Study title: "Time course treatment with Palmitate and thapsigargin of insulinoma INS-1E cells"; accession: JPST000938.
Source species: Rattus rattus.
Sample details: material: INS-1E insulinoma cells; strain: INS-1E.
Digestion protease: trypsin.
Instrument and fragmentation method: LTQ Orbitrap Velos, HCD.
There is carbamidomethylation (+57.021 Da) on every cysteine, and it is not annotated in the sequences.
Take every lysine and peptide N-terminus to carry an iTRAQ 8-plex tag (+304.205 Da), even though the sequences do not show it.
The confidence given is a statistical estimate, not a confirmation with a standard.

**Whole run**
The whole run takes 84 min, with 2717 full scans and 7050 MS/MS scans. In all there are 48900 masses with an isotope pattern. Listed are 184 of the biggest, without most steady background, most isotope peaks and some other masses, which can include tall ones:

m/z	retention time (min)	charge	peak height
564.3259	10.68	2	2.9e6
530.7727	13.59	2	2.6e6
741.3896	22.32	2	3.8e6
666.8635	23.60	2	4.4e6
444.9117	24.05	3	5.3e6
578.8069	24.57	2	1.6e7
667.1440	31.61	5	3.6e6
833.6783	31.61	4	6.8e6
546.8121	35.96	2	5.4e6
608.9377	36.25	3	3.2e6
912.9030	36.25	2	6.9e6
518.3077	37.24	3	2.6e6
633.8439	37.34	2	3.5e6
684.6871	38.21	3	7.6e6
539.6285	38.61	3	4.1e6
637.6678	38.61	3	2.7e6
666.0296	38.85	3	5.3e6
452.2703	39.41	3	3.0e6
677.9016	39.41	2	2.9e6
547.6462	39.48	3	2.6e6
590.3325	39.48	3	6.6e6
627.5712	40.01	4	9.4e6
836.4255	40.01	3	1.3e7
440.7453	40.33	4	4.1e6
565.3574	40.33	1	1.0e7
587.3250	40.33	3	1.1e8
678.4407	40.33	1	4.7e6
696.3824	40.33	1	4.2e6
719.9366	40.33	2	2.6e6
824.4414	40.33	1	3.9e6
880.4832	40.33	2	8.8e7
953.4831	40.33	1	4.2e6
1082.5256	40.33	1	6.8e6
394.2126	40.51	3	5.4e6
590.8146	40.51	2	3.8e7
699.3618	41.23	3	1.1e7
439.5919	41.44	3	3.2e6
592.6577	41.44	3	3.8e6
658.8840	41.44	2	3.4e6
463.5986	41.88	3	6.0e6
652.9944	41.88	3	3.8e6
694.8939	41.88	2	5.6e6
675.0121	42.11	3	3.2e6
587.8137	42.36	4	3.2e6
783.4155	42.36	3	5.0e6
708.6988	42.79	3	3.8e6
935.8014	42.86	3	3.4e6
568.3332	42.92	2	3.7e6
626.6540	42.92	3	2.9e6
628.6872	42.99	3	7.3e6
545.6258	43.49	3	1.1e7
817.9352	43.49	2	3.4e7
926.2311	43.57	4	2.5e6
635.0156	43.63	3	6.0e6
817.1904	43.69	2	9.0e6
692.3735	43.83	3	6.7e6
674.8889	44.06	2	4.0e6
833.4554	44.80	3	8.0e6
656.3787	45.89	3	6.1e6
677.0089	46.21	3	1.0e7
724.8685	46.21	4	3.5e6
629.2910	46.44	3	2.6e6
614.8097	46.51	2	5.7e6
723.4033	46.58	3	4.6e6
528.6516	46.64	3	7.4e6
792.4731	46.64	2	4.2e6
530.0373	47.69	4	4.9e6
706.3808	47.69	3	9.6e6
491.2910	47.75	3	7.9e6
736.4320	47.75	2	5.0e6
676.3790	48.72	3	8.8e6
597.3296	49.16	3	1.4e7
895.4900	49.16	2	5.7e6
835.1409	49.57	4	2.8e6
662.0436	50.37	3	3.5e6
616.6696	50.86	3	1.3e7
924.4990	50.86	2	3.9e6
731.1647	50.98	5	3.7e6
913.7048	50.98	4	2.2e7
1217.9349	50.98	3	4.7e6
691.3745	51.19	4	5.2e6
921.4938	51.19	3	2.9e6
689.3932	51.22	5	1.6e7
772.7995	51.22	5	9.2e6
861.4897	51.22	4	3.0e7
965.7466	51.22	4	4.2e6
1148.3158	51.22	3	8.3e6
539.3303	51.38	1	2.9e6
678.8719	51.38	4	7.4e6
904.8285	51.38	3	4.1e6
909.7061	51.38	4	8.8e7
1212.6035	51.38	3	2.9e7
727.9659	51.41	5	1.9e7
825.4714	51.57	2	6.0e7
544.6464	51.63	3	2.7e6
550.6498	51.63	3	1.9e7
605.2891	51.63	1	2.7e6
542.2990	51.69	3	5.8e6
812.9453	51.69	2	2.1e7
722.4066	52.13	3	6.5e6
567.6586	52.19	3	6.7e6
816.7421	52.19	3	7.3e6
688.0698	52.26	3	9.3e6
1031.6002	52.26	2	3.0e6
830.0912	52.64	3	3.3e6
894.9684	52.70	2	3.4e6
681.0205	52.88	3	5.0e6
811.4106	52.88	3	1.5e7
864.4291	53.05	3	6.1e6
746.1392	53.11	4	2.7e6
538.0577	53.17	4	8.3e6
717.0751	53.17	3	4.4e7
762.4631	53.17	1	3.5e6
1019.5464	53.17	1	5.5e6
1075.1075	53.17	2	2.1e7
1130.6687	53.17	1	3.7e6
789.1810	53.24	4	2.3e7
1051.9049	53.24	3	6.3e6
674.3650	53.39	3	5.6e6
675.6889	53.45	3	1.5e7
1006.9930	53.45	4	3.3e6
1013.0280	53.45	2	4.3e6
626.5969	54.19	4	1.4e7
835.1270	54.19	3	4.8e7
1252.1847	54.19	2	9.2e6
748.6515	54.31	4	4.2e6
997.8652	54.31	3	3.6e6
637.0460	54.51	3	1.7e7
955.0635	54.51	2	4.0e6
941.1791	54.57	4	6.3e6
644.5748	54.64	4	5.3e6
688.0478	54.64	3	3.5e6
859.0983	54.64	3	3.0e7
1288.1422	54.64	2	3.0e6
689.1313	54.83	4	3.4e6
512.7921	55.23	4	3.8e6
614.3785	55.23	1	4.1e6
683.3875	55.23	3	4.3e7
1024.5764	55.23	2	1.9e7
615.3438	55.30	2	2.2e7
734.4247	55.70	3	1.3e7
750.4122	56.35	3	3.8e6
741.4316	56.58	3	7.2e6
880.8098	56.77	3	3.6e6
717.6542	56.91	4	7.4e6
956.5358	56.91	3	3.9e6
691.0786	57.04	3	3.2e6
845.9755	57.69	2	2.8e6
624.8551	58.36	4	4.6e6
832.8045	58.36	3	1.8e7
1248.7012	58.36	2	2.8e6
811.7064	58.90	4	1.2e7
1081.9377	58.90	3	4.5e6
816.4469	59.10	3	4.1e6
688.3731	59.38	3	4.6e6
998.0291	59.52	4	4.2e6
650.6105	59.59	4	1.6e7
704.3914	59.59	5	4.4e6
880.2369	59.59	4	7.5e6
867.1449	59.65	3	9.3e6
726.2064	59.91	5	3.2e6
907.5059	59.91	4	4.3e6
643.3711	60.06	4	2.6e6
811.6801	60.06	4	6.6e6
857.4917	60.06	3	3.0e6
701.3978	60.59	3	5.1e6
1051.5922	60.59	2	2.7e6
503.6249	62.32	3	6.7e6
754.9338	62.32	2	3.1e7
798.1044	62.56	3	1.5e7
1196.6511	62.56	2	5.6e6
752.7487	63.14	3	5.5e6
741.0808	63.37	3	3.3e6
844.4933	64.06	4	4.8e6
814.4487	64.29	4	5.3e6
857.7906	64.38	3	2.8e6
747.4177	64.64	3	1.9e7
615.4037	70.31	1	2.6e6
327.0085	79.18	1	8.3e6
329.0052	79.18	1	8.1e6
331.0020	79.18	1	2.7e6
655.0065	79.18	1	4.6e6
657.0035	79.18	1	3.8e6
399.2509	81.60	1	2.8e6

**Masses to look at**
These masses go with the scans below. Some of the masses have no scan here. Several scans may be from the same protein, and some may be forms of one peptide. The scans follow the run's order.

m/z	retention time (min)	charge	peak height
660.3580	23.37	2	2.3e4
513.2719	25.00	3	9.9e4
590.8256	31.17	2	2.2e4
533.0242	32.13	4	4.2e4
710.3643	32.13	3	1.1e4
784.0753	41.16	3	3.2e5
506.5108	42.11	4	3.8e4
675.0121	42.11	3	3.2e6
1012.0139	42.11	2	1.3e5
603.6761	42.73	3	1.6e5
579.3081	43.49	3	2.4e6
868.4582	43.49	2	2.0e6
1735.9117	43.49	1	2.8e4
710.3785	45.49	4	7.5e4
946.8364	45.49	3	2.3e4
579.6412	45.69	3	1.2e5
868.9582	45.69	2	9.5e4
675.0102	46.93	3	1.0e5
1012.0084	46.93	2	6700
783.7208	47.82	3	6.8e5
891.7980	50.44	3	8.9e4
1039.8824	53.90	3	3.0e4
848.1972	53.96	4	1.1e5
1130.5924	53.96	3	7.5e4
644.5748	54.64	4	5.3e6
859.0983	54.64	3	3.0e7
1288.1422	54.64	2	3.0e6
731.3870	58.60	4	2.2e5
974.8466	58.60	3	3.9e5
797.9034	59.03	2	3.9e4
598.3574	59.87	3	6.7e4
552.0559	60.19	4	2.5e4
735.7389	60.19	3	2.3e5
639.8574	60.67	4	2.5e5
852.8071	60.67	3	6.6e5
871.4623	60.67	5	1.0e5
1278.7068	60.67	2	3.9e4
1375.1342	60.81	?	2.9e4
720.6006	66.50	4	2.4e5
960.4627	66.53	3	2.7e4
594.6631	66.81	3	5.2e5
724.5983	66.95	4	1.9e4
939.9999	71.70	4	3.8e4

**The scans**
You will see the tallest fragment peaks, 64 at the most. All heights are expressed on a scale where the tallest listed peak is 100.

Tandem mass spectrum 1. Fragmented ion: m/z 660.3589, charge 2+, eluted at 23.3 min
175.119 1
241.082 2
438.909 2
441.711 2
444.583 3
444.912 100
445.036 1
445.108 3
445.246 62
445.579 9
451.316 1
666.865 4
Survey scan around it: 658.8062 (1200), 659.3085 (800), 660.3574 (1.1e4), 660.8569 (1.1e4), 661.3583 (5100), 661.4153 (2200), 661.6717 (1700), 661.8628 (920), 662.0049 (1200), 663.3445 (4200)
Sequence: unknown

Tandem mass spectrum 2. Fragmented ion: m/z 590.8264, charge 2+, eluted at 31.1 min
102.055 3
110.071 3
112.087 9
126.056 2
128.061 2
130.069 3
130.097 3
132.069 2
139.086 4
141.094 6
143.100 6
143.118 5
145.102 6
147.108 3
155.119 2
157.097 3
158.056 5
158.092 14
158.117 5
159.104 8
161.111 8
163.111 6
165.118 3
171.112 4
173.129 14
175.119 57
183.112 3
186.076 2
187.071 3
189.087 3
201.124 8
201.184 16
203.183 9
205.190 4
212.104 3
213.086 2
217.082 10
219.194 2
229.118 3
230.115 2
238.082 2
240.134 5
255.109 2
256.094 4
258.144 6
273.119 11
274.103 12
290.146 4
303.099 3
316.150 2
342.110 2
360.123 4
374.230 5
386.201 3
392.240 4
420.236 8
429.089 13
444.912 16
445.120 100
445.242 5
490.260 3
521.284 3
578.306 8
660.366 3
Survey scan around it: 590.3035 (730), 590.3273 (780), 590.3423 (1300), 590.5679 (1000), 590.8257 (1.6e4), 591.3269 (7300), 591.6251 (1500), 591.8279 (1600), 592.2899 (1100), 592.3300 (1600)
Sequence: SEGLSLDR 0.95
Source protein: Hepatoma-derived growth factor-related protein 2 (Hdgfl2, Q925G1, Rattus norvegicus)
Peaks accounted for:
102.055 → imm. E
112.087 → imm. R-NH3
158.092 → y1-NH3
175.119 → y1
240.134 → internal GLS-H2O
258.144 → internal GLS
273.119 → y2-NH3
290.146 → y2
316.150 → internal SLD
386.201 → y3-NH3
392.240 → b1
490.260 → y4
521.284 → b2
578.306 → b3
660.366 → y6

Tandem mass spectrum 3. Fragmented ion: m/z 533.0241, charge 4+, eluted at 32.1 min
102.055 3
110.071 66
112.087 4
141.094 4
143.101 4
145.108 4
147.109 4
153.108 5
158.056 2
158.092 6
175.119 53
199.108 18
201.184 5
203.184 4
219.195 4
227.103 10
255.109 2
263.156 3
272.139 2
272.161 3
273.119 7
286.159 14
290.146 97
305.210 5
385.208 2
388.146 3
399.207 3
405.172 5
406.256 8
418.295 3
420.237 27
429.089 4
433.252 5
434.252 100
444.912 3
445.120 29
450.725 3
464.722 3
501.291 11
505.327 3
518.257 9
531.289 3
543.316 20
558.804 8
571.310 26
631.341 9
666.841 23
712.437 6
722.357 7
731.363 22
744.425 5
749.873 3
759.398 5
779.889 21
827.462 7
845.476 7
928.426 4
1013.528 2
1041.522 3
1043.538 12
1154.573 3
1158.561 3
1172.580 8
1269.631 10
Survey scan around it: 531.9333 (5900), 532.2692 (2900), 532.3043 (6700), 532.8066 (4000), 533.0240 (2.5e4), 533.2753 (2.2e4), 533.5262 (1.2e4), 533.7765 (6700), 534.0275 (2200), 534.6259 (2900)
Sequence: EHPESEDRTLIIDDR 0.99
Source protein: [Pyruvate dehydrogenase [acetyl-transferring]]-phosphatase 2, mitochondrial (Pdp2, O88484, Rattus norvegicus)
Peaks accounted for:
102.055 → imm. E
110.071 → imm. H
112.087 → imm. R-NH3
158.092 → y1-NH3
175.119 → y1
199.108 → internal PE-CO
227.103 → internal PE
272.139 → y2-H2O
273.119 → y2-NH3
286.159 → b2++
290.146 → y2
305.210 → cleaved tag
388.146 → y3-NH3
399.207 → b4++
405.172 → y3
406.256 → a1
434.252 → b1
501.291 → y8++
518.257 → y4
543.316 → a2
558.804 → y9++
571.310 → b2
631.341 → y5
666.841 → y11++
722.357 → y12-H2O++
731.363 → y12++
744.425 → y6
749.873 → b10++
779.889 → y13++
827.462 → y7-H2O
845.476 → y7

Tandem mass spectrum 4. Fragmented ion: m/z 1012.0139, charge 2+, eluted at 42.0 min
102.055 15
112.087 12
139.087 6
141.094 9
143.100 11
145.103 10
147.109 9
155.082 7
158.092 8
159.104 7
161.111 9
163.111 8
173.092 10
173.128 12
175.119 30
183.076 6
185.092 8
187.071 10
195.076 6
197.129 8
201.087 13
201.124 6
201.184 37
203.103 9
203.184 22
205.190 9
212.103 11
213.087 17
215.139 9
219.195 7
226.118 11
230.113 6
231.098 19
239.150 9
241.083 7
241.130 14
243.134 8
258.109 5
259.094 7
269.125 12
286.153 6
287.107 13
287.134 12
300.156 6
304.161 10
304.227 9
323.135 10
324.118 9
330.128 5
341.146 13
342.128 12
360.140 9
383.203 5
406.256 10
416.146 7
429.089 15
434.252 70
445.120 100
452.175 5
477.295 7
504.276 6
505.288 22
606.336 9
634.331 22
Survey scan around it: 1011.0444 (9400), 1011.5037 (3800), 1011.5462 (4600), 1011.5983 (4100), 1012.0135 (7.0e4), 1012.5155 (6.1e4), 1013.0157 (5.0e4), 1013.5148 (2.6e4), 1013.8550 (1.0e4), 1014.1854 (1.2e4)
Sequence: EAELEGATEETVRER 0.90
Source protein: Methylthioribose-1-phosphate isomerase (Mri1, Q5HZE4, Rattus norvegicus)
Peaks accounted for:
102.055 → imm. E
112.087 → imm. R-NH3
158.092 → y1-NH3
175.119 → y1
212.103 → internal GAT-H2O
230.113 → internal GAT
258.109 → internal EGA
286.153 → y2-H2O
287.134 → y2-NH3
300.156 → internal LEG
304.161 → y2
342.128 → internal TEE-H2O
360.140 → internal TEE
406.256 → a1
434.252 → b1
477.295 → a2
505.288 → b2
606.336 → a3
634.331 → b3

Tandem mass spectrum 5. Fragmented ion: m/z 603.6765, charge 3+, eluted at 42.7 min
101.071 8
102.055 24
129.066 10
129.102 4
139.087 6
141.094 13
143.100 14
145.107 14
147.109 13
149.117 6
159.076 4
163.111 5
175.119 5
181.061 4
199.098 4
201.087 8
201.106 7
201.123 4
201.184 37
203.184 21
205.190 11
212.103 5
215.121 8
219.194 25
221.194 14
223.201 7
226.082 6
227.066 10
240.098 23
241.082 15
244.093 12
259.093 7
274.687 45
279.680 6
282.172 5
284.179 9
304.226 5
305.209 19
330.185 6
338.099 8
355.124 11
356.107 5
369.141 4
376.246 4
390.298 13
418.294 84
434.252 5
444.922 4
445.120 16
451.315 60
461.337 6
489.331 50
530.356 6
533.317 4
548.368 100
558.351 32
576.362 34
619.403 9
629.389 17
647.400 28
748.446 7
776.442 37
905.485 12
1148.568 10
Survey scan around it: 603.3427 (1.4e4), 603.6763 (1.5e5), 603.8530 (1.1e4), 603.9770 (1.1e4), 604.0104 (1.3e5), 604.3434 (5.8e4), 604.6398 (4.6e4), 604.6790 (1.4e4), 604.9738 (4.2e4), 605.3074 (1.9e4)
Sequence: LASAEEQDLPK 0.99
Source protein: Phosphoacetylglucosamine mutase (Pgm3, A6I1U8, Rattus norvegicus)
Peaks accounted for:
101.071 → imm. Q
102.055 → imm. E
159.076 → internal AS
201.087 → internal AE
241.082 → internal EE-H2O
244.093 → internal QD
259.093 → internal EE
274.687 → y2++
305.209 → cleaved tag
390.298 → a1
418.294 → b1
451.315 → y1
461.337 → a2
489.331 → b2
530.356 → y2-H2O
548.368 → y2
558.351 → b3-H2O
576.362 → b3
619.403 → a4
629.389 → b4-H2O
647.400 → b4
748.446 → a5
776.442 → b5
905.485 → b6
1148.568 → b8

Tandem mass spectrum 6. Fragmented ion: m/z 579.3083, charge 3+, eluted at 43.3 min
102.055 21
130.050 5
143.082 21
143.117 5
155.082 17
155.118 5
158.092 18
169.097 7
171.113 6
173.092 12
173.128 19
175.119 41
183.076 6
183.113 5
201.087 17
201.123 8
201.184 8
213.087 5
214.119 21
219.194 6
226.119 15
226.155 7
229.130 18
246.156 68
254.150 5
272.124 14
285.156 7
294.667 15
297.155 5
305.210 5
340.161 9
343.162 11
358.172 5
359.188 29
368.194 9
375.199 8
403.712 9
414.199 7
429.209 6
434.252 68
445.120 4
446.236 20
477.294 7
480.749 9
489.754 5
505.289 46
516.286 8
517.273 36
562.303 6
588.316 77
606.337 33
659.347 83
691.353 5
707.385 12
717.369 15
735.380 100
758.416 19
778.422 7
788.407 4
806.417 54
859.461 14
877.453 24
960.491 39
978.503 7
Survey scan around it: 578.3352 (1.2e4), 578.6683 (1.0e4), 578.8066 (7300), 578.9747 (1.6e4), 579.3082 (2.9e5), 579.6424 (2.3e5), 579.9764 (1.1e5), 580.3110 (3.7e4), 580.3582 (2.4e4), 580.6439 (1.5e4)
Sequence: EATEAATVAAAAEAR 0.99
Source protein: Synaptic vesicle membrane protein VAT-1 homolog (Vat1, Q3MIE4, Rattus norvegicus)
Peaks accounted for:
102.055 → imm. E
143.082 → internal AA
143.117 → internal VA-CO
155.082 → internal AT-H2O
158.092 → y1-NH3
171.113 → internal VA
173.092 → internal AT
173.128 → internal TV-CO
175.119 → y1
183.076 → internal EA-H2O
183.113 → internal TV-H2O
201.087 → internal EA
201.123 → internal TV
214.119 → internal AAA
229.130 → y2-NH3
246.156 → y2
272.124 → internal EAA
285.156 → internal AAAA
305.210 → cleaved tag
343.162 → internal AAAE
358.172 → y3-NH3
375.199 → y3
429.209 → y4-NH3
434.252 → b1
446.236 → y4
477.294 → a2
505.289 → b2
517.273 → y5
588.316 → y6
606.337 → b3
659.347 → y7
707.385 → a4
717.369 → b4-H2O
735.380 → b4
758.416 → y8
778.422 → a5
788.407 → b5-H2O
806.417 → b5
859.461 → y9
877.453 → b6
960.491 → b7-H2O
978.503 → b7

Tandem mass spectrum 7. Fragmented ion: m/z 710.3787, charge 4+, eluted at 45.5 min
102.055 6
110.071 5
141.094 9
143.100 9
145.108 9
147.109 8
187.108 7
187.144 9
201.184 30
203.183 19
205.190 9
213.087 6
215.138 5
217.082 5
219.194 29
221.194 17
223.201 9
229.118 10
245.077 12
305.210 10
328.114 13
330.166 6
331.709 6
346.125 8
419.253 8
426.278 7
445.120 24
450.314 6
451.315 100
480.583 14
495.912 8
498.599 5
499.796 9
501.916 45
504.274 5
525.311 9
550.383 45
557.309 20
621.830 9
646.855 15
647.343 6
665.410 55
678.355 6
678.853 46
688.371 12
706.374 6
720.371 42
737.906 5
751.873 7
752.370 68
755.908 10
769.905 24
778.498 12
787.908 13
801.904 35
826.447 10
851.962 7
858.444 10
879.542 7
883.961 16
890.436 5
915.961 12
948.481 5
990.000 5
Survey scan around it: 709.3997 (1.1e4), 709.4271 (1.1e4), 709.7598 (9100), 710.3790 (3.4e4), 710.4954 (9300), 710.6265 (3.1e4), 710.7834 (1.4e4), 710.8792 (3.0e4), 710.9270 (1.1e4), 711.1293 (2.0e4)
Sequence: NKM[+15.9949]DENM[+15.9949]VIDETLDVK 0.99
Source protein: Amyloid beta precursor like protein 2 (Aplp2, P15943, Rattus norvegicus)
Peaks accounted for:
102.055 → imm. E
187.144 → internal TL-CO
215.138 → internal TL
217.082 → internal DE-CO
229.118 → internal ID
245.077 → internal DE
305.210 → cleaved tag
328.114 → internal DET-H2O
330.166 → internal TLD
346.125 → internal DET
419.253 → b1
426.278 → b2++
451.315 → y1
499.796 → b3++
550.383 → y2
557.309 → b4++
621.830 → b5++
665.410 → y3
678.853 → b6++
752.370 → b7++
778.498 → y4
801.904 → b8++
858.444 → b9++
879.542 → y5
915.961 → b10++

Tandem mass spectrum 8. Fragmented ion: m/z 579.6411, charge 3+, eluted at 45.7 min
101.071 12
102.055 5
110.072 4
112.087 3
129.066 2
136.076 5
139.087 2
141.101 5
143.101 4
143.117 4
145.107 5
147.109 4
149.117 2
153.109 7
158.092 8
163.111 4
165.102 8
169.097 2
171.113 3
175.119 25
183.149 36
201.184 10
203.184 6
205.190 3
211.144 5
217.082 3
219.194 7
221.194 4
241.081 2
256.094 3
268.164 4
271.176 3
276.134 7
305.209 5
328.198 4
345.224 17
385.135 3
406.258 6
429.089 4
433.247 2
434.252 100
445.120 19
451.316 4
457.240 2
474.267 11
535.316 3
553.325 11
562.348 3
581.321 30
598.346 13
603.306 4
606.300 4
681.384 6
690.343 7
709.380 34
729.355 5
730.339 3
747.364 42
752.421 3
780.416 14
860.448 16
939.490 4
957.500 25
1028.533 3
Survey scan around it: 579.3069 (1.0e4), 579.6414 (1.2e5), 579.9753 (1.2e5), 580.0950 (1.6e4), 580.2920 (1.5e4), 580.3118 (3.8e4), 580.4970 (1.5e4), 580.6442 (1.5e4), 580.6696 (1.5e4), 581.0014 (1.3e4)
Sequence: EFQAPIGSEEGLR 0.99
Source protein: Exonuclease 3'-5' domain-containing protein 2 (Exd2, B2GUW4, Rattus norvegicus)
Peaks accounted for:
101.071 → imm. Q
102.055 → imm. E
112.087 → imm. R-NH3
141.101 → internal AP-CO
143.117 → internal IG-CO
158.092 → y1-NH3
169.097 → internal AP
171.113 → internal IG
175.119 → y1
183.149 → internal PI-CO
211.144 → internal PI
217.082 → internal SE
268.164 → internal PIG
271.176 → y2-NH3
276.134 → internal FQ
305.209 → cleaved tag
328.198 → y3-NH3
345.224 → y3
406.258 → a1
434.252 → b1
457.240 → y4-NH3
474.267 → y4
553.325 → a2
581.321 → b2
603.306 → y5
681.384 → a3
690.343 → y6
709.380 → b3
729.355 → y7-H2O
730.339 → y7-NH3
747.364 → y7
752.421 → a4
780.416 → b4
860.448 → y8
939.490 → y9-H2O
957.500 → y9
1028.533 → y10

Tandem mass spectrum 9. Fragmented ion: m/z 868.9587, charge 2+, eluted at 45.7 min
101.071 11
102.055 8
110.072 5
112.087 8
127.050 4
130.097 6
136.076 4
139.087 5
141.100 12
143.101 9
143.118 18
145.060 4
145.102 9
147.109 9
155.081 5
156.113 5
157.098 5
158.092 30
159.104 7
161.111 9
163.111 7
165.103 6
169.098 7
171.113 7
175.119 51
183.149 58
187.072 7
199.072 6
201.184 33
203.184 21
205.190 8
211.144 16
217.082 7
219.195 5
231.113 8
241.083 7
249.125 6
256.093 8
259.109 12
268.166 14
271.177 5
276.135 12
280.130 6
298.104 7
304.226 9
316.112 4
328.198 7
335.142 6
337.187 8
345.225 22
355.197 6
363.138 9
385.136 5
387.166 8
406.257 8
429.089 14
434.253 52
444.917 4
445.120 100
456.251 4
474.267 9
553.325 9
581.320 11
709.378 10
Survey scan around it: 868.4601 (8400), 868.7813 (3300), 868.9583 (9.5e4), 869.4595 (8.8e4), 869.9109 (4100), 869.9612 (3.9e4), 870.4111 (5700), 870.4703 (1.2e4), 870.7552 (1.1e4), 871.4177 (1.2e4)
The same neutral mass as scan 8, in a different charge state and at about the same time. Recurring here: scan 8's b1, b2, b3, y1, y3 and y4.
Sequence: EFQAPIGSEEGLR 0.99
Source protein: Exonuclease 3'-5' domain-containing protein 2 (Exd2, B2GUW4, Rattus norvegicus)
Peaks accounted for:
101.071 → imm. Q
102.055 → imm. E
112.087 → imm. R-NH3
158.092 → y1-NH3
175.119 → y1
268.166 → internal PIG
271.177 → y2-NH3
298.104 → internal EEG-H2O
316.112 → internal EEG
328.198 → y3-NH3
345.225 → y3
355.197 → internal PIGS
406.257 → a1
434.253 → b1
456.251 → y4-H2O
474.267 → y4
553.325 → a2
581.320 → b2
709.378 → b3

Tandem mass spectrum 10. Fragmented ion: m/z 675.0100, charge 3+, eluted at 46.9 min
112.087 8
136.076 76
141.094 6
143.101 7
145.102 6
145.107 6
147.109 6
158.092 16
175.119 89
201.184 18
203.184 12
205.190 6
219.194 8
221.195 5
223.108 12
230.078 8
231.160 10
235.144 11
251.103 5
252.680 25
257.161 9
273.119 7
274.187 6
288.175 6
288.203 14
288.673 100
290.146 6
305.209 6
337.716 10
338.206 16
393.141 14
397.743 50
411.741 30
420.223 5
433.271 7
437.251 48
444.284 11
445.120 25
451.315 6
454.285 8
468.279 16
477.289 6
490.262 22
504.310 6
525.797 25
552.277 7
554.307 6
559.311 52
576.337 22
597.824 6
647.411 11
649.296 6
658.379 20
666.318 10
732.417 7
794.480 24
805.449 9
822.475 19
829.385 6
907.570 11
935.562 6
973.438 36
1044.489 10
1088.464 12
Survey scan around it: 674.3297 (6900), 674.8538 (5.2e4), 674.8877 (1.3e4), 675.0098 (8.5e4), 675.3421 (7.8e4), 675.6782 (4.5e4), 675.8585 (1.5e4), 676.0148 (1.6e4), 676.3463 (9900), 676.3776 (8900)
Sequence: RDVFLN[+0.9840]GSYNDYVR 0.99
Source protein: YTH domain-containing protein 1 (Ythdc1, Q9QY02, Rattus norvegicus)
Peaks accounted for:
112.087 → imm. R-NH3
136.076 → imm. Y
158.092 → y1-NH3
175.119 → y1
223.108 → internal SY-CO
230.078 → internal ND
231.160 → b1++
251.103 → internal SY
257.161 → y2-NH3
274.187 → y2
288.673 → b2++
305.209 → cleaved tag
338.206 → b3++
393.141 → internal YND
411.741 → b4++
420.223 → y3-NH3
437.251 → y3
468.279 → b5++
525.797 → b6++
552.277 → y4
554.307 → b7++
559.311 → b2-NH3
576.337 → b2
597.824 → b8++
647.411 → a3
649.296 → y5-NH3
658.379 → b3-NH3
666.318 → y5
794.480 → a4
805.449 → b4-NH3
822.475 → b4
829.385 → y6
907.570 → a5
935.562 → b5
973.438 → y8
1088.464 → y9

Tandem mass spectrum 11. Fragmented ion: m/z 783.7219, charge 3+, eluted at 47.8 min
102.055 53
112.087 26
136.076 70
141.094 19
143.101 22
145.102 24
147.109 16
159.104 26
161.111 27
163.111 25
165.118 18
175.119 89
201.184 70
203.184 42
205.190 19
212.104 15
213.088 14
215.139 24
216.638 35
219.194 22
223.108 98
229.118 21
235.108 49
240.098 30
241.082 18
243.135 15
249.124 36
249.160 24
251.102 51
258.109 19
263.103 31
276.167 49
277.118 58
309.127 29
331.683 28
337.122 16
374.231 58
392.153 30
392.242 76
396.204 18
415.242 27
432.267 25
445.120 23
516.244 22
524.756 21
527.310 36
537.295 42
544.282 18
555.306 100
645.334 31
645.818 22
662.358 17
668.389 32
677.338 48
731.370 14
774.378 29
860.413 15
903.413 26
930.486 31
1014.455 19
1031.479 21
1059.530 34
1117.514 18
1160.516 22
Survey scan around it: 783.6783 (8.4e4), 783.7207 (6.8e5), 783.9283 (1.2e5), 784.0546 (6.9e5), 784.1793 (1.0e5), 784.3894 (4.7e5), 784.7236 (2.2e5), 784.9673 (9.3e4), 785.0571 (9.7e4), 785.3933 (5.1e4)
Sequence: SYIDFEIEQEETERTR 0.99
Source protein: Crooked neck-like protein 1 (Crnkl1, P63155, Rattus norvegicus)
Peaks accounted for:
102.055 → imm. E
112.087 → imm. R-NH3
136.076 → imm. Y
175.119 → y1
215.139 → internal EI-CO
216.638 → y3++
229.118 → internal ID
235.108 → internal DF-CO
240.098 → internal EQ-H2O
243.135 → internal EI
249.124 → internal FE-CO
258.109 → internal EQ
263.103 → internal DF
276.167 → y2
277.118 → internal FE
331.683 → y5++
392.242 → b1
396.204 → y6++
415.242 → y3-NH3
432.267 → y3
516.244 → y8-NH3++
524.756 → y8++
527.310 → a2
537.295 → b2-H2O
544.282 → y4-NH3
555.306 → b2
645.334 → y5-NH3
645.818 → y10++
662.358 → y5
668.389 → b3
774.378 → y6-NH3
903.413 → y7-NH3
930.486 → b5
1031.479 → y8-NH3
1059.530 → b6
1160.516 → y9-NH3

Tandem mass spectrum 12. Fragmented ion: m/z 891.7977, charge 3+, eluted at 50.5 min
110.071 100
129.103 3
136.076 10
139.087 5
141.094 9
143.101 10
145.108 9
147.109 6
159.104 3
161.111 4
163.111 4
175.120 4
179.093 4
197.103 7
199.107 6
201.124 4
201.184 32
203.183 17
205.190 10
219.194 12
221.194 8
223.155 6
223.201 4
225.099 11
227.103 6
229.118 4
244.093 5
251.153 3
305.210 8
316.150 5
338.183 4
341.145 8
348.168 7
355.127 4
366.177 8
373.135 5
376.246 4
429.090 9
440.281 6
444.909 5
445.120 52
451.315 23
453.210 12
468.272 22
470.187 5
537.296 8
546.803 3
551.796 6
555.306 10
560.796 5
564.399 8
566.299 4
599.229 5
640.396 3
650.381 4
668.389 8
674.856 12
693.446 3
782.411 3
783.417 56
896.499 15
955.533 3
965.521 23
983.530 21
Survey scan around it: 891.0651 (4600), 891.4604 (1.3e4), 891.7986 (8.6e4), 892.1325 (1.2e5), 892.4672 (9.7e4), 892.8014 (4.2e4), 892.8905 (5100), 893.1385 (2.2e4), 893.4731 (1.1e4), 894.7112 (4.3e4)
Sequence: YSLDISHIDYPENEEIK 0.99
Source protein: WD repeat domain 11 (Wdr11, A0A8I6ACB1, Rattus norvegicus)
Peaks accounted for:
110.071 → imm. H
136.076 → imm. Y
197.103 → internal SH-CO
199.107 → internal PE-CO
201.124 → internal SL
223.155 → internal HI-CO
225.099 → internal SH
227.103 → internal PE
229.118 → internal LD
244.093 → internal EN
251.153 → internal HI
305.210 → cleaved tag
316.150 → internal SLD
338.183 → internal ISH
341.145 → internal PEN
355.127 → internal ENE-H2O
366.177 → internal HID
373.135 → internal ENE
440.281 → a1
451.315 → y1
453.210 → internal DISH
468.272 → b1
470.187 → internal PENE
537.296 → b2-H2O
551.796 → b7-H2O++
555.306 → b2
560.796 → b7++
564.399 → y2
599.229 → internal PENEE
640.396 → a3
650.381 → b3-H2O
668.389 → b3
674.856 → b9++
693.446 → y3
783.417 → b4
896.499 → b5
955.533 → a6
965.521 → b6-H2O
983.530 → b6

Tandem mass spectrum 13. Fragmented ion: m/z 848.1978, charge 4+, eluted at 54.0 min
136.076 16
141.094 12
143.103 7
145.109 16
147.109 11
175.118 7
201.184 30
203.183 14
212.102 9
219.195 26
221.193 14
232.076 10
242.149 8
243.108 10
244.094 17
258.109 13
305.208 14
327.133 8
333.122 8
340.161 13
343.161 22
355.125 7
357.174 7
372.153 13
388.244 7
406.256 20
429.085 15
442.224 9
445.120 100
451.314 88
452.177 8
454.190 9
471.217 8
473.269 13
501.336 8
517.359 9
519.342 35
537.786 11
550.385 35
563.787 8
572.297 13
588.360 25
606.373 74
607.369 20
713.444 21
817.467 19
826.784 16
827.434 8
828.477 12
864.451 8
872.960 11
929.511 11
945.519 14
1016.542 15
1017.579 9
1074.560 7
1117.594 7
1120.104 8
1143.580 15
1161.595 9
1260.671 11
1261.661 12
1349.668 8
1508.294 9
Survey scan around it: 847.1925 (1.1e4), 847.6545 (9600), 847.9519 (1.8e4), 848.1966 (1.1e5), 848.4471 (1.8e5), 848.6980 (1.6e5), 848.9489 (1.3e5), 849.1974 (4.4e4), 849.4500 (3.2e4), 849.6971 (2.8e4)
Sequence: TLSPNQESVIQNEVVVCATSTDYVK 0.99
Source protein: Cordon-bleu WH2 repeat protein-like 1 (Cobll1, A0ABK0LX00, Rattus norvegicus)
Peaks accounted for:
136.076 → imm. Y
212.102 → internal PN
232.076 → internal CA
242.149 → internal IQ
243.108 → internal NQ
244.094 → internal NE
258.109 → internal QE
305.208 → cleaved tag
333.122 → internal CAT
340.161 → internal PNQ
343.161 → internal NEV
372.153 → internal NQE
406.256 → b1
442.224 → internal NEVV
451.314 → y1
471.217 → internal QNEV
501.336 → b2-H2O
519.342 → b2
550.385 → y2
588.360 → b3-H2O
606.373 → b3
607.369 → b3 isotope
713.444 → y3
817.467 → b5
828.477 → y4
929.511 → y5
945.519 → b6
1016.542 → y6
1074.560 → b7
1117.594 → y7
1143.580 → b8-H2O
1161.595 → b8
1260.671 → b9
1261.661 → b9 isotope

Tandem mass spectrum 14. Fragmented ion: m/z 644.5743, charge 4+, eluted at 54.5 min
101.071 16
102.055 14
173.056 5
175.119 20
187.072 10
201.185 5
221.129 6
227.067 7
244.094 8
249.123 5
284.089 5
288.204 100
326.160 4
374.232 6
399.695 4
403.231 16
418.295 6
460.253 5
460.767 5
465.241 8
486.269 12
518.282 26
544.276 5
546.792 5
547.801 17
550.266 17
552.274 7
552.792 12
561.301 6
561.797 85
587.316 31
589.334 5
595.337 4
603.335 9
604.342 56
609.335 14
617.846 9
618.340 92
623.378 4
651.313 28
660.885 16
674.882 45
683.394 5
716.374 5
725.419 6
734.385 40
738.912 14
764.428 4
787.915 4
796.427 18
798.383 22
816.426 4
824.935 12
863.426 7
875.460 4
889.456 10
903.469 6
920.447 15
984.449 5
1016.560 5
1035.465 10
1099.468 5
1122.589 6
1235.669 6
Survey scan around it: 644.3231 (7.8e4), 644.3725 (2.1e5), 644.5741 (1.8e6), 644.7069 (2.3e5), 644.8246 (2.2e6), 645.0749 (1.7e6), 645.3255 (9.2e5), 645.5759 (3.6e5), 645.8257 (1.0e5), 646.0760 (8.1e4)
Sequence: CSVIRDSLLQDGEFTM[+15.9949]DLR 0.99
Source protein: Profilin-1 (Pfn1, P62963, Rattus norvegicus)
Peaks accounted for:
101.071 → imm. Q
102.055 → imm. E
173.056 → internal DG
175.119 → y1
187.072 → internal GE
221.129 → internal FT-CO
244.094 → internal QD
249.123 → internal FT
288.204 → y2
326.160 → y5++
399.695 → y6++
403.231 → y3
460.767 → b5++
465.241 → b1
486.269 → y4-CH4SO
518.282 → b6++
550.266 → y4
552.274 → b2
552.792 → b7-H2O++
561.797 → b7++
587.316 → y5-CH4SO
609.335 → b8-H2O++
618.340 → b8++
651.313 → y5
674.882 → b9++
734.385 → y6-CH4SO
738.912 → b10++
764.428 → b4
787.915 → b11-NH3++
796.427 → b11++
798.383 → y6
816.426 → b12-NH3++
824.935 → b12++
863.426 → y7-CH4SO
889.456 → b13++
920.447 → y8-CH4SO
984.449 → y8
1035.465 → y9-CH4SO
1099.468 → y9
1122.589 → b7
1235.669 → b8

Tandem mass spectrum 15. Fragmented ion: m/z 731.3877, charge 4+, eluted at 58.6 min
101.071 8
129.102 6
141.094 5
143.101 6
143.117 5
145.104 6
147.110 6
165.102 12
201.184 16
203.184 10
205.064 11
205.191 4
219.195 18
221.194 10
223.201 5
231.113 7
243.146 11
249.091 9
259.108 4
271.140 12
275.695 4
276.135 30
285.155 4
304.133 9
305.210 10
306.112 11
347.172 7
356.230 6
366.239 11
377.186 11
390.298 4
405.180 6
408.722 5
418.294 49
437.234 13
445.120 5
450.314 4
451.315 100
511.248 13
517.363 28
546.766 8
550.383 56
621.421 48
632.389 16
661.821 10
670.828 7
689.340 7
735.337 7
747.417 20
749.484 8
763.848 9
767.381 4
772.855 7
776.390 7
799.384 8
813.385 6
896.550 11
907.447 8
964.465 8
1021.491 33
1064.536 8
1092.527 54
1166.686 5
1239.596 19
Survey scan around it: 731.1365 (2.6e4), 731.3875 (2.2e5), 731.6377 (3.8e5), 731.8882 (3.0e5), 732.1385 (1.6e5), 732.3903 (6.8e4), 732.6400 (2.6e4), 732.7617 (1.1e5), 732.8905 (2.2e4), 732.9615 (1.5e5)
Sequence: IVDDCGGAFTM[+15.9949]GVIGGGVFQAVK 0.99
Source protein: Translocase of inner mitochondrial membrane 17b (Timm17b, A0A8J8XD91, Rattus norvegicus)
Peaks accounted for:
101.071 → imm. Q
205.064 → internal M[+15.9949]G
249.091 → internal TM[+15.9949]
271.140 → internal GGGV
275.695 → y2++
276.135 → internal FQ
285.155 → internal IGGG
304.133 → internal M[+15.9949]GV
305.210 → cleaved tag
306.112 → internal TM[+15.9949]G
347.172 → internal FQA
377.186 → internal GAFT
390.298 → a1
405.180 → internal TM[+15.9949]GV
418.294 → b1
451.315 → y1
517.363 → b2
550.383 → y2
621.421 → y3
632.389 → b3
747.417 → b4
749.484 → y4
896.550 → y5
907.447 → b5
964.465 → b6
1021.491 → b7
1064.536 → a8
1092.527 → b8
1166.686 → y9
1239.596 → b9

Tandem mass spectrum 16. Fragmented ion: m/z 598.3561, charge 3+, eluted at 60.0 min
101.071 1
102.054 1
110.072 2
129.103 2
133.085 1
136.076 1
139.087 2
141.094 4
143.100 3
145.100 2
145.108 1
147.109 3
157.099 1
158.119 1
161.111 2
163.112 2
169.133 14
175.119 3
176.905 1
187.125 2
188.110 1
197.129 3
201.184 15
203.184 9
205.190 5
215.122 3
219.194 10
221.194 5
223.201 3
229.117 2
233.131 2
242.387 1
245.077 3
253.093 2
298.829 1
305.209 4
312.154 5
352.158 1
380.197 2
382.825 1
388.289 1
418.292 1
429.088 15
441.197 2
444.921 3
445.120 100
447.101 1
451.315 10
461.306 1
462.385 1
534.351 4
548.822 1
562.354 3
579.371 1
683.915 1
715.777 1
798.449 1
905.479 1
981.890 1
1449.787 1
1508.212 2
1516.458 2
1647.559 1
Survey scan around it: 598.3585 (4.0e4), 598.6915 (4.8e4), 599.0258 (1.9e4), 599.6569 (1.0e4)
Sequence: not identified

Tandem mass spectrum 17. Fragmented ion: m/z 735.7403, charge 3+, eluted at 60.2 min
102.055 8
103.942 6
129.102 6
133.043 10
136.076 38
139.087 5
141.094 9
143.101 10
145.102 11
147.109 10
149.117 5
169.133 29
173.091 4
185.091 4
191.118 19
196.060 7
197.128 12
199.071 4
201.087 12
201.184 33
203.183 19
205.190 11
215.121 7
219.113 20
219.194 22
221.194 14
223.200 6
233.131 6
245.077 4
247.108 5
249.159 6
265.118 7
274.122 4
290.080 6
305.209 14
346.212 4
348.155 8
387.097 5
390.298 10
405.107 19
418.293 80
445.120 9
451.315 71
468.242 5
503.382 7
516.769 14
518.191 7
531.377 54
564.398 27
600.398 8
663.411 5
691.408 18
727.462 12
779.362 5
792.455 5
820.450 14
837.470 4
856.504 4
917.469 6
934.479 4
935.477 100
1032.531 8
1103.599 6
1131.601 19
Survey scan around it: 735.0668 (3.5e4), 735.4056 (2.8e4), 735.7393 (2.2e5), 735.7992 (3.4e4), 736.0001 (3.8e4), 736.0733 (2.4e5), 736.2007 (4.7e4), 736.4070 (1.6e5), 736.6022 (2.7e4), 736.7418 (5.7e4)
Sequence: LLCEDPVFAEYIK 0.99
Source protein: Ubiquitin carboxyl-terminal hydrolase 34 (Usp34, A0A8I5ZVK3, Rattus norvegicus)
Peaks accounted for:
102.055 → imm. E
133.043 → imm. C(cam)
136.076 → imm. Y
169.133 → internal PV-CO
173.091 → internal AE-CO
191.118 → internal FA-CO
197.128 → internal PV
201.087 → internal AE
219.113 → internal FA
245.077 → internal ED
274.122 → internal LC
290.080 → internal CE
305.209 → cleaved tag
348.155 → internal FAE
387.097 → internal CED-H2O
390.298 → a1
405.107 → internal CED
418.293 → b1
451.315 → y1
503.382 → a2
518.191 → internal LCED
531.377 → b2
564.398 → y2
663.411 → a3
691.408 → b3
727.462 → y3
792.455 → a4
820.450 → b4
856.504 → y4
917.469 → b5-H2O
935.477 → b5
1032.531 → b6
1103.599 → a7
1131.601 → b7

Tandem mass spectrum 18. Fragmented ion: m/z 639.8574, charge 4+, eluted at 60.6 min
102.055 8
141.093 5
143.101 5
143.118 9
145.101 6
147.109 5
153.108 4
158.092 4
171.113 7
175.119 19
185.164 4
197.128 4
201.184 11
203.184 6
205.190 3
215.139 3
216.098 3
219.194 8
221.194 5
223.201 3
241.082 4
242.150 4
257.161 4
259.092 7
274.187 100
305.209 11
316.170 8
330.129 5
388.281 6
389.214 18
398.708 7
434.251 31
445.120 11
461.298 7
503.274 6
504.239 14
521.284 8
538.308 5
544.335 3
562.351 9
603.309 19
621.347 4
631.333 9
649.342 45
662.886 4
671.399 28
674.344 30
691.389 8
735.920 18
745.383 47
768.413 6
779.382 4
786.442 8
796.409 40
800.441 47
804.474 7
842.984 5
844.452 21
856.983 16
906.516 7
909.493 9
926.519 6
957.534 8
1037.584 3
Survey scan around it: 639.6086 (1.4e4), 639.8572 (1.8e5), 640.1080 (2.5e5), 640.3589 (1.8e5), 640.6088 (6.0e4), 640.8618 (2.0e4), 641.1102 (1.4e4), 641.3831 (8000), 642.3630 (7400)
Sequence: ESQFLKEELVAAVDDVR 0.99
Source protein: Catenin alpha-1 (Ctnna1, Q5U302, Rattus norvegicus)
Peaks accounted for:
102.055 → imm. E
143.118 → internal VA-CO
158.092 → y1-NH3
171.113 → internal VA
175.119 → y1
216.098 → internal SQ
241.082 → internal EE-H2O
242.150 → internal VAA
257.161 → y2-NH3
259.092 → internal EE
274.187 → y2
305.209 → cleaved tag
330.129 → internal VDD
389.214 → y3
434.251 → b1
503.274 → b2-H2O
504.239 → y4
521.284 → b2
544.335 → internal KE-H2O
562.351 → internal KE
603.309 → y5
621.347 → a3
631.333 → b3-H2O
649.342 → b3
662.886 → b6-NH3++
671.399 → b6++
674.344 → y6
691.389 → internal KEE
735.920 → b7++
745.383 → y7
768.413 → a4
779.382 → b4-NH3
796.409 → b4
800.441 → b8++
804.474 → internal LKEE
844.452 → y8
856.983 → b9++
906.516 → b10++
909.493 → b5
957.534 → y9

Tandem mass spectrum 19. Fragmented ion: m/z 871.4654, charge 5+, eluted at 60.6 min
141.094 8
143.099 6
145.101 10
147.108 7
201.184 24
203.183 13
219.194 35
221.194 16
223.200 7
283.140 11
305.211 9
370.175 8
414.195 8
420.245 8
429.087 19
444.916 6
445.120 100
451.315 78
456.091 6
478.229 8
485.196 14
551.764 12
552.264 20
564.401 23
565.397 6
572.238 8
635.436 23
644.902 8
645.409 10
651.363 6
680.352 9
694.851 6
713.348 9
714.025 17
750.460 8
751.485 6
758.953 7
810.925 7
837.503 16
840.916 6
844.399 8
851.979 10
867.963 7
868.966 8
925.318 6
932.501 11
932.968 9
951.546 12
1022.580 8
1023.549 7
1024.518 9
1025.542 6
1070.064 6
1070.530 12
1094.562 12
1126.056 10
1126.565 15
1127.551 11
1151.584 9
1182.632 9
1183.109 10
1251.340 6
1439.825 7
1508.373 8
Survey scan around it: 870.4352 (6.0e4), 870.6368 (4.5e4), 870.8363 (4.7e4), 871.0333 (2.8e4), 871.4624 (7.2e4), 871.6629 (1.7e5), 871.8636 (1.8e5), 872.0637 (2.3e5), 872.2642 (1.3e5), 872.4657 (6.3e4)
Sequence: DM[+15.9949]LM[+15.9949]QFVTKENCLILAVSPANSDLANSDALK 0.90
Source protein: Dynamin-1 (Dnm1, P21575, Rattus norvegicus)
Peaks accounted for:
283.140 → internal PAN
305.211 → cleaved tag
370.175 → internal SPAN
414.195 → internal DLAN
420.245 → b1
451.315 → y1
485.196 → internal PANSD
564.401 → y2
565.397 → y2 isotope
635.436 → y3
680.352 → b3
750.460 → y4
837.503 → y5
867.963 → b9++
932.501 → b10++
951.546 → y6
1022.580 → y7
1126.056 → b13++
1126.565 → b13++ isotope
1182.632 → b14++

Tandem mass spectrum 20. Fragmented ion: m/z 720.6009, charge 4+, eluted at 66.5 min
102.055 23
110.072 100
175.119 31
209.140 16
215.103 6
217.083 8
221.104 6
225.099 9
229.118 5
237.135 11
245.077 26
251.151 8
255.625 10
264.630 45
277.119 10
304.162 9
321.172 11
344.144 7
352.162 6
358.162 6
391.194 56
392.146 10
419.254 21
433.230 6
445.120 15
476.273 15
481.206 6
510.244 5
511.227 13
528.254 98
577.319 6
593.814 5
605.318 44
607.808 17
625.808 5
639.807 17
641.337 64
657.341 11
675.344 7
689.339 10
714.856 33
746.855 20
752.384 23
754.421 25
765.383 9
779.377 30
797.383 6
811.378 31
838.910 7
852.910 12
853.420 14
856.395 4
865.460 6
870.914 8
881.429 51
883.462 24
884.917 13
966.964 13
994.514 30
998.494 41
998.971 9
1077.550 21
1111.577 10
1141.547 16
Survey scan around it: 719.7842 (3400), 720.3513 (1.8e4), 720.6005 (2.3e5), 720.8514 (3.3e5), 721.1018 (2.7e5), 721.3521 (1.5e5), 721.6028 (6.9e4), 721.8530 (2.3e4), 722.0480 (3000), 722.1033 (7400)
Sequence: NGEFELM[+15.9949]HVDEFIDELLHSER 0.99
Source protein: Pre-mRNA-splicing factor 38B (Prpf38a, D3ZGL5, Rattus norvegicus)
Peaks accounted for:
102.055 → imm. E
110.072 → imm. H
175.119 → y1
209.140 → internal HV-CO
215.103 → internal VD
217.083 → internal SE
225.099 → internal HS
229.118 → internal ID
237.135 → internal HV
245.077 → internal DE
251.151 → internal LH
255.625 → y4-H2O++
264.630 → y4++
277.119 → internal EF
304.162 → y2
321.172 → y5++
344.144 → internal VDE
352.162 → internal HVD
358.162 → internal IDE
391.194 → y3
392.146 → internal DEF
419.254 → b1
433.230 → y7-H2O++
476.273 → b2
481.206 → internal HVDE
510.244 → y4-H2O
511.227 → y4-NH3
528.254 → y4
577.319 → a3
605.318 → b3
639.807 → b8++
641.337 → y5
689.339 → b9++
746.855 → b10++
752.384 → b4
754.421 → y6
811.378 → b11++
865.460 → y7-H2O
881.429 → b5
883.462 → y7
884.917 → b12++
994.514 → b6
998.494 → y8
998.971 → b14++
1077.550 → b7-CH4SO
1111.577 → y9
1141.547 → b7

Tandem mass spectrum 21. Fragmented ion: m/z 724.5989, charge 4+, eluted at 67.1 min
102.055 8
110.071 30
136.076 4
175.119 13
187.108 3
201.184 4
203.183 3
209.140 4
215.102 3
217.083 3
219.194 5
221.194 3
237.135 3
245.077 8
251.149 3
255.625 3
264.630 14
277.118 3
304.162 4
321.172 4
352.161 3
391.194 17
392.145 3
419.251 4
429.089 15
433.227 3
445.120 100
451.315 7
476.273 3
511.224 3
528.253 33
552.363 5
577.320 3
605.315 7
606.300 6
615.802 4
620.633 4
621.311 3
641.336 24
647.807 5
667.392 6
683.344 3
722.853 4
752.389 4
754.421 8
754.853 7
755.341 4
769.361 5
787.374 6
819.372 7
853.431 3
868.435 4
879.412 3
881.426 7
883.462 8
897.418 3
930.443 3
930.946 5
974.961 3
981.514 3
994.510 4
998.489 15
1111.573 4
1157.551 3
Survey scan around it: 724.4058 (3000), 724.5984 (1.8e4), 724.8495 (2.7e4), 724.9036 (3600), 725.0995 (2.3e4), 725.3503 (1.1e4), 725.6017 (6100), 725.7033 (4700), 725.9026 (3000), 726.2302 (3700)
Compared with scan 20, the neutral mass is about 15.99 Da heavier. The peaks in common include scan 20's y4, y4++, y5, y5++, y6, y7, y8 and y9. Moved by the same mass, divided by the ion's charge: scan 20's b7 to 1157.551, b8++ to 647.807, b10++ to 754.853, b11++ to 819.372.
Sequence: NGEFELM[+31.9898]HVDEFIDELLHSER 0.90
Source protein: Pre-mRNA-splicing factor 38B (Prpf38a, D3ZGL5, Rattus norvegicus)
Peaks accounted for:
102.055 → imm. E
110.071 → imm. H
175.119 → y1
187.108 → internal VD-CO
209.140 → internal HV-CO
215.102 → internal VD
217.083 → internal SE
237.135 → internal HV
245.077 → internal DE
251.149 → internal LH
255.625 → y4-H2O++
264.630 → y4++
277.118 → internal EF
304.162 → y2
321.172 → y5++
352.161 → internal HVD
391.194 → y3
392.145 → internal DEF
419.251 → b1
433.227 → y7-H2O++
476.273 → b2
511.224 → y4-NH3
528.253 → y4
577.320 → a3
605.315 → b3
621.311 → y10-NH3++
641.336 → y5
647.807 → b8++
752.389 → b4
754.421 → y6
754.853 → b10++
819.372 → b11++
853.431 → a5
881.426 → b5
883.462 → y7
994.510 → b6
998.489 → y8
1111.573 → y9
1157.551 → b7

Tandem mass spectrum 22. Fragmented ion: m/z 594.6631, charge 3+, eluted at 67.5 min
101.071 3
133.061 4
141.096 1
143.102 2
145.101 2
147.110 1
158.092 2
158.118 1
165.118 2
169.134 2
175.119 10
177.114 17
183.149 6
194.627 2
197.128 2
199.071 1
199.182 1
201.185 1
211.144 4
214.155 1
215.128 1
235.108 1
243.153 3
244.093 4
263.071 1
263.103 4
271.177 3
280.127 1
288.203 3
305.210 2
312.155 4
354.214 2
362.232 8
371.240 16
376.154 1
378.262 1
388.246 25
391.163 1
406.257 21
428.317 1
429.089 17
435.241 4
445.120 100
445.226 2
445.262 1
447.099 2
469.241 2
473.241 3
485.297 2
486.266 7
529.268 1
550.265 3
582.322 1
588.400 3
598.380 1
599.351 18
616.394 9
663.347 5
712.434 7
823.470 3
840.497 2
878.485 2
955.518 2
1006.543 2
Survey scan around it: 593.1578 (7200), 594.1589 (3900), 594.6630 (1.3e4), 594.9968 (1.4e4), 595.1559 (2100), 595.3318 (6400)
Sequence: TPLFDQIIDM[+15.9949]LR 0.99
Source protein: Delta-1-pyrroline-5-carboxylate synthase (Aldh18a1, A0A8I6AAN3, Rattus norvegicus)
Peaks accounted for:
101.071 → imm. Q
158.092 → y1-NH3
175.119 → y1
271.177 → y2-NH3
288.203 → y2
305.210 → cleaved tag
371.240 → y3-CH4SO
378.262 → a1
406.257 → b1
435.241 → y3
485.297 → b2-H2O
486.266 → y4-CH4SO
550.265 → y4
588.400 → a3
598.380 → b3-H2O
599.351 → y5-CH4SO
616.394 → b3
663.347 → y5
712.434 → y6-CH4SO
840.497 → y7-CH4SO
878.485 → b5
955.518 → y8-CH4SO
1006.543 → b6

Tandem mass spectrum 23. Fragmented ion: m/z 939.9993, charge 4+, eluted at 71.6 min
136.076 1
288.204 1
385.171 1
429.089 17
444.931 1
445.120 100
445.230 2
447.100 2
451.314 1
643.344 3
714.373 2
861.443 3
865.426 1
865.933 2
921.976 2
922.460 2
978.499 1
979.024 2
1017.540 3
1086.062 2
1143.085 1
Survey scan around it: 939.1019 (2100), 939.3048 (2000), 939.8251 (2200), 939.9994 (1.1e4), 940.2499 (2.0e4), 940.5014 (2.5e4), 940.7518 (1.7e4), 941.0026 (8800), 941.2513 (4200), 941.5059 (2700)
Sequence: VW[+31.9898]NPAFDVTPHELITGGIITELGVFAPEELR 0.30
Source protein: Methylthioribose-1-phosphate isomerase (Mri1, Q5HZE4, Rattus norvegicus), if the peptide is right
Peaks accounted for:
288.204 → y2
643.344 → y5
714.373 → y6
861.443 → y7
865.426 → b12++
865.933 → b12++ isotope
921.976 → b13++
978.499 → b14++
1017.540 → y9
1086.062 → b17++

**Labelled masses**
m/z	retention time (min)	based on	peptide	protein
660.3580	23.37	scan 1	unknown	-
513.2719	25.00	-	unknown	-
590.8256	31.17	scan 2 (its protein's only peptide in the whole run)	SEGLSLDR	Hdgfl2 (rests on one peptide)
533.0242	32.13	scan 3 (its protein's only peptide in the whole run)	EHPESEDRTLIIDDR	Pdp2 (rests on one peptide)
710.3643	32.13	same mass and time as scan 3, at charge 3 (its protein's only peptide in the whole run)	EHPESEDRTLIIDDR	Pdp2 (rests on one peptide)
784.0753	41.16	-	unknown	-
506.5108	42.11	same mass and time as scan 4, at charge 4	EAELEGATEETVRER	Mri1
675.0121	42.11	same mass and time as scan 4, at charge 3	EAELEGATEETVRER	Mri1
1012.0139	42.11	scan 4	EAELEGATEETVRER	Mri1
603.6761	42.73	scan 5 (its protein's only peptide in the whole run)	LASAEEQDLPK	Pgm3 (rests on one peptide)
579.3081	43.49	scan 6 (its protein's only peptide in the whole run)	EATEAATVAAAAEAR	Vat1 (rests on one peptide)
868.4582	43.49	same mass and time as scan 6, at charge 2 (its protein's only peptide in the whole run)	EATEAATVAAAAEAR	Vat1 (rests on one peptide)
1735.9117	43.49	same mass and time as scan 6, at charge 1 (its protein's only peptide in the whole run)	EATEAATVAAAAEAR	Vat1 (rests on one peptide)
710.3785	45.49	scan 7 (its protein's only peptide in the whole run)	NKM[+15.9949]DENM[+15.9949]VIDETLDVK	Aplp2 (rests on one peptide)
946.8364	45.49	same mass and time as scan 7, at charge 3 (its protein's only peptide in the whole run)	NKM[+15.9949]DENM[+15.9949]VIDETLDVK	Aplp2 (rests on one peptide)
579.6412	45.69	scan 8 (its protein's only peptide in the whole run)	EFQAPIGSEEGLR	Exd2 (rests on one peptide)
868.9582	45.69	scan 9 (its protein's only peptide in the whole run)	EFQAPIGSEEGLR	Exd2 (rests on one peptide)
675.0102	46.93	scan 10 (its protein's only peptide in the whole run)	RDVFLN[+0.9840]GSYNDYVR	Ythdc1 (rests on one peptide)
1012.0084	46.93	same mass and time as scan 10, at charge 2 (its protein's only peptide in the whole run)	RDVFLN[+0.9840]GSYNDYVR	Ythdc1 (rests on one peptide)
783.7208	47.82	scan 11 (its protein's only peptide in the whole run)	SYIDFEIEQEETERTR	Crnkl1 (rests on one peptide)
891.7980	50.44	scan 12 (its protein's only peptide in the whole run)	YSLDISHIDYPENEEIK	Wdr11 (rests on one peptide)
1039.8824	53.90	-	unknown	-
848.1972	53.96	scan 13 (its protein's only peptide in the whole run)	TLSPNQESVIQNEVVVCATSTDYVK	Cobll1 (rests on one peptide)
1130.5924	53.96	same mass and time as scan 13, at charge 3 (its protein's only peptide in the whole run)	TLSPNQESVIQNEVVVCATSTDYVK	Cobll1 (rests on one peptide)
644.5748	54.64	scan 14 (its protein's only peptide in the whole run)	CSVIRDSLLQDGEFTM[+15.9949]DLR	Pfn1 (rests on one peptide)
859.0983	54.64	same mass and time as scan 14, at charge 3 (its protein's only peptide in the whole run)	CSVIRDSLLQDGEFTM[+15.9949]DLR	Pfn1 (rests on one peptide)
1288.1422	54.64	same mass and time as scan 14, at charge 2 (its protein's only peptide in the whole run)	CSVIRDSLLQDGEFTM[+15.9949]DLR	Pfn1 (rests on one peptide)
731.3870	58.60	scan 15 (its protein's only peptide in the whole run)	IVDDCGGAFTM[+15.9949]GVIGGGVFQAVK	Timm17b (rests on one peptide)
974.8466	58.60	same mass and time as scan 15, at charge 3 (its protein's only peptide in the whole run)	IVDDCGGAFTM[+15.9949]GVIGGGVFQAVK	Timm17b (rests on one peptide)
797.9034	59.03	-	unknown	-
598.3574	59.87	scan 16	unknown	-
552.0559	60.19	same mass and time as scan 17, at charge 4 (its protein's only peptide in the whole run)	LLCEDPVFAEYIK	Usp34 (rests on one peptide)
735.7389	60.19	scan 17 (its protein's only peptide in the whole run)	LLCEDPVFAEYIK	Usp34 (rests on one peptide)
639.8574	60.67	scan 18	ESQFLKEELVAAVDDVR	Ctnna1
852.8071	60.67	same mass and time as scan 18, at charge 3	ESQFLKEELVAAVDDVR	Ctnna1
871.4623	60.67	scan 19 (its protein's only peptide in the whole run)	DM[+15.9949]LM[+15.9949]QFVTKENCLILAVSPANSDLANSDALK	Dnm1 (rests on one peptide)
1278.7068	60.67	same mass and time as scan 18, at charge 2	ESQFLKEELVAAVDDVR	Ctnna1
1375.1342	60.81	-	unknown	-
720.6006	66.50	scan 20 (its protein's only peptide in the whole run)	NGEFELM[+15.9949]HVDEFIDELLHSER	Prpf38a (rests on one peptide)
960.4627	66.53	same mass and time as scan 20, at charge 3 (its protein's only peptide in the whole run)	NGEFELM[+15.9949]HVDEFIDELLHSER	Prpf38a (rests on one peptide)
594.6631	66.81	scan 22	TPLFDQIIDM[+15.9949]LR	Aldh18a1
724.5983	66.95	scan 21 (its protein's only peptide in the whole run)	NGEFELM[+31.9898]HVDEFIDELLHSER	Prpf38a (rests on one peptide)
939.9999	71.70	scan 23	VW[+31.9898]NPAFDVTPHELITGGIITELGVFAPEELR (only a guess)	Mri1, if the peptide is right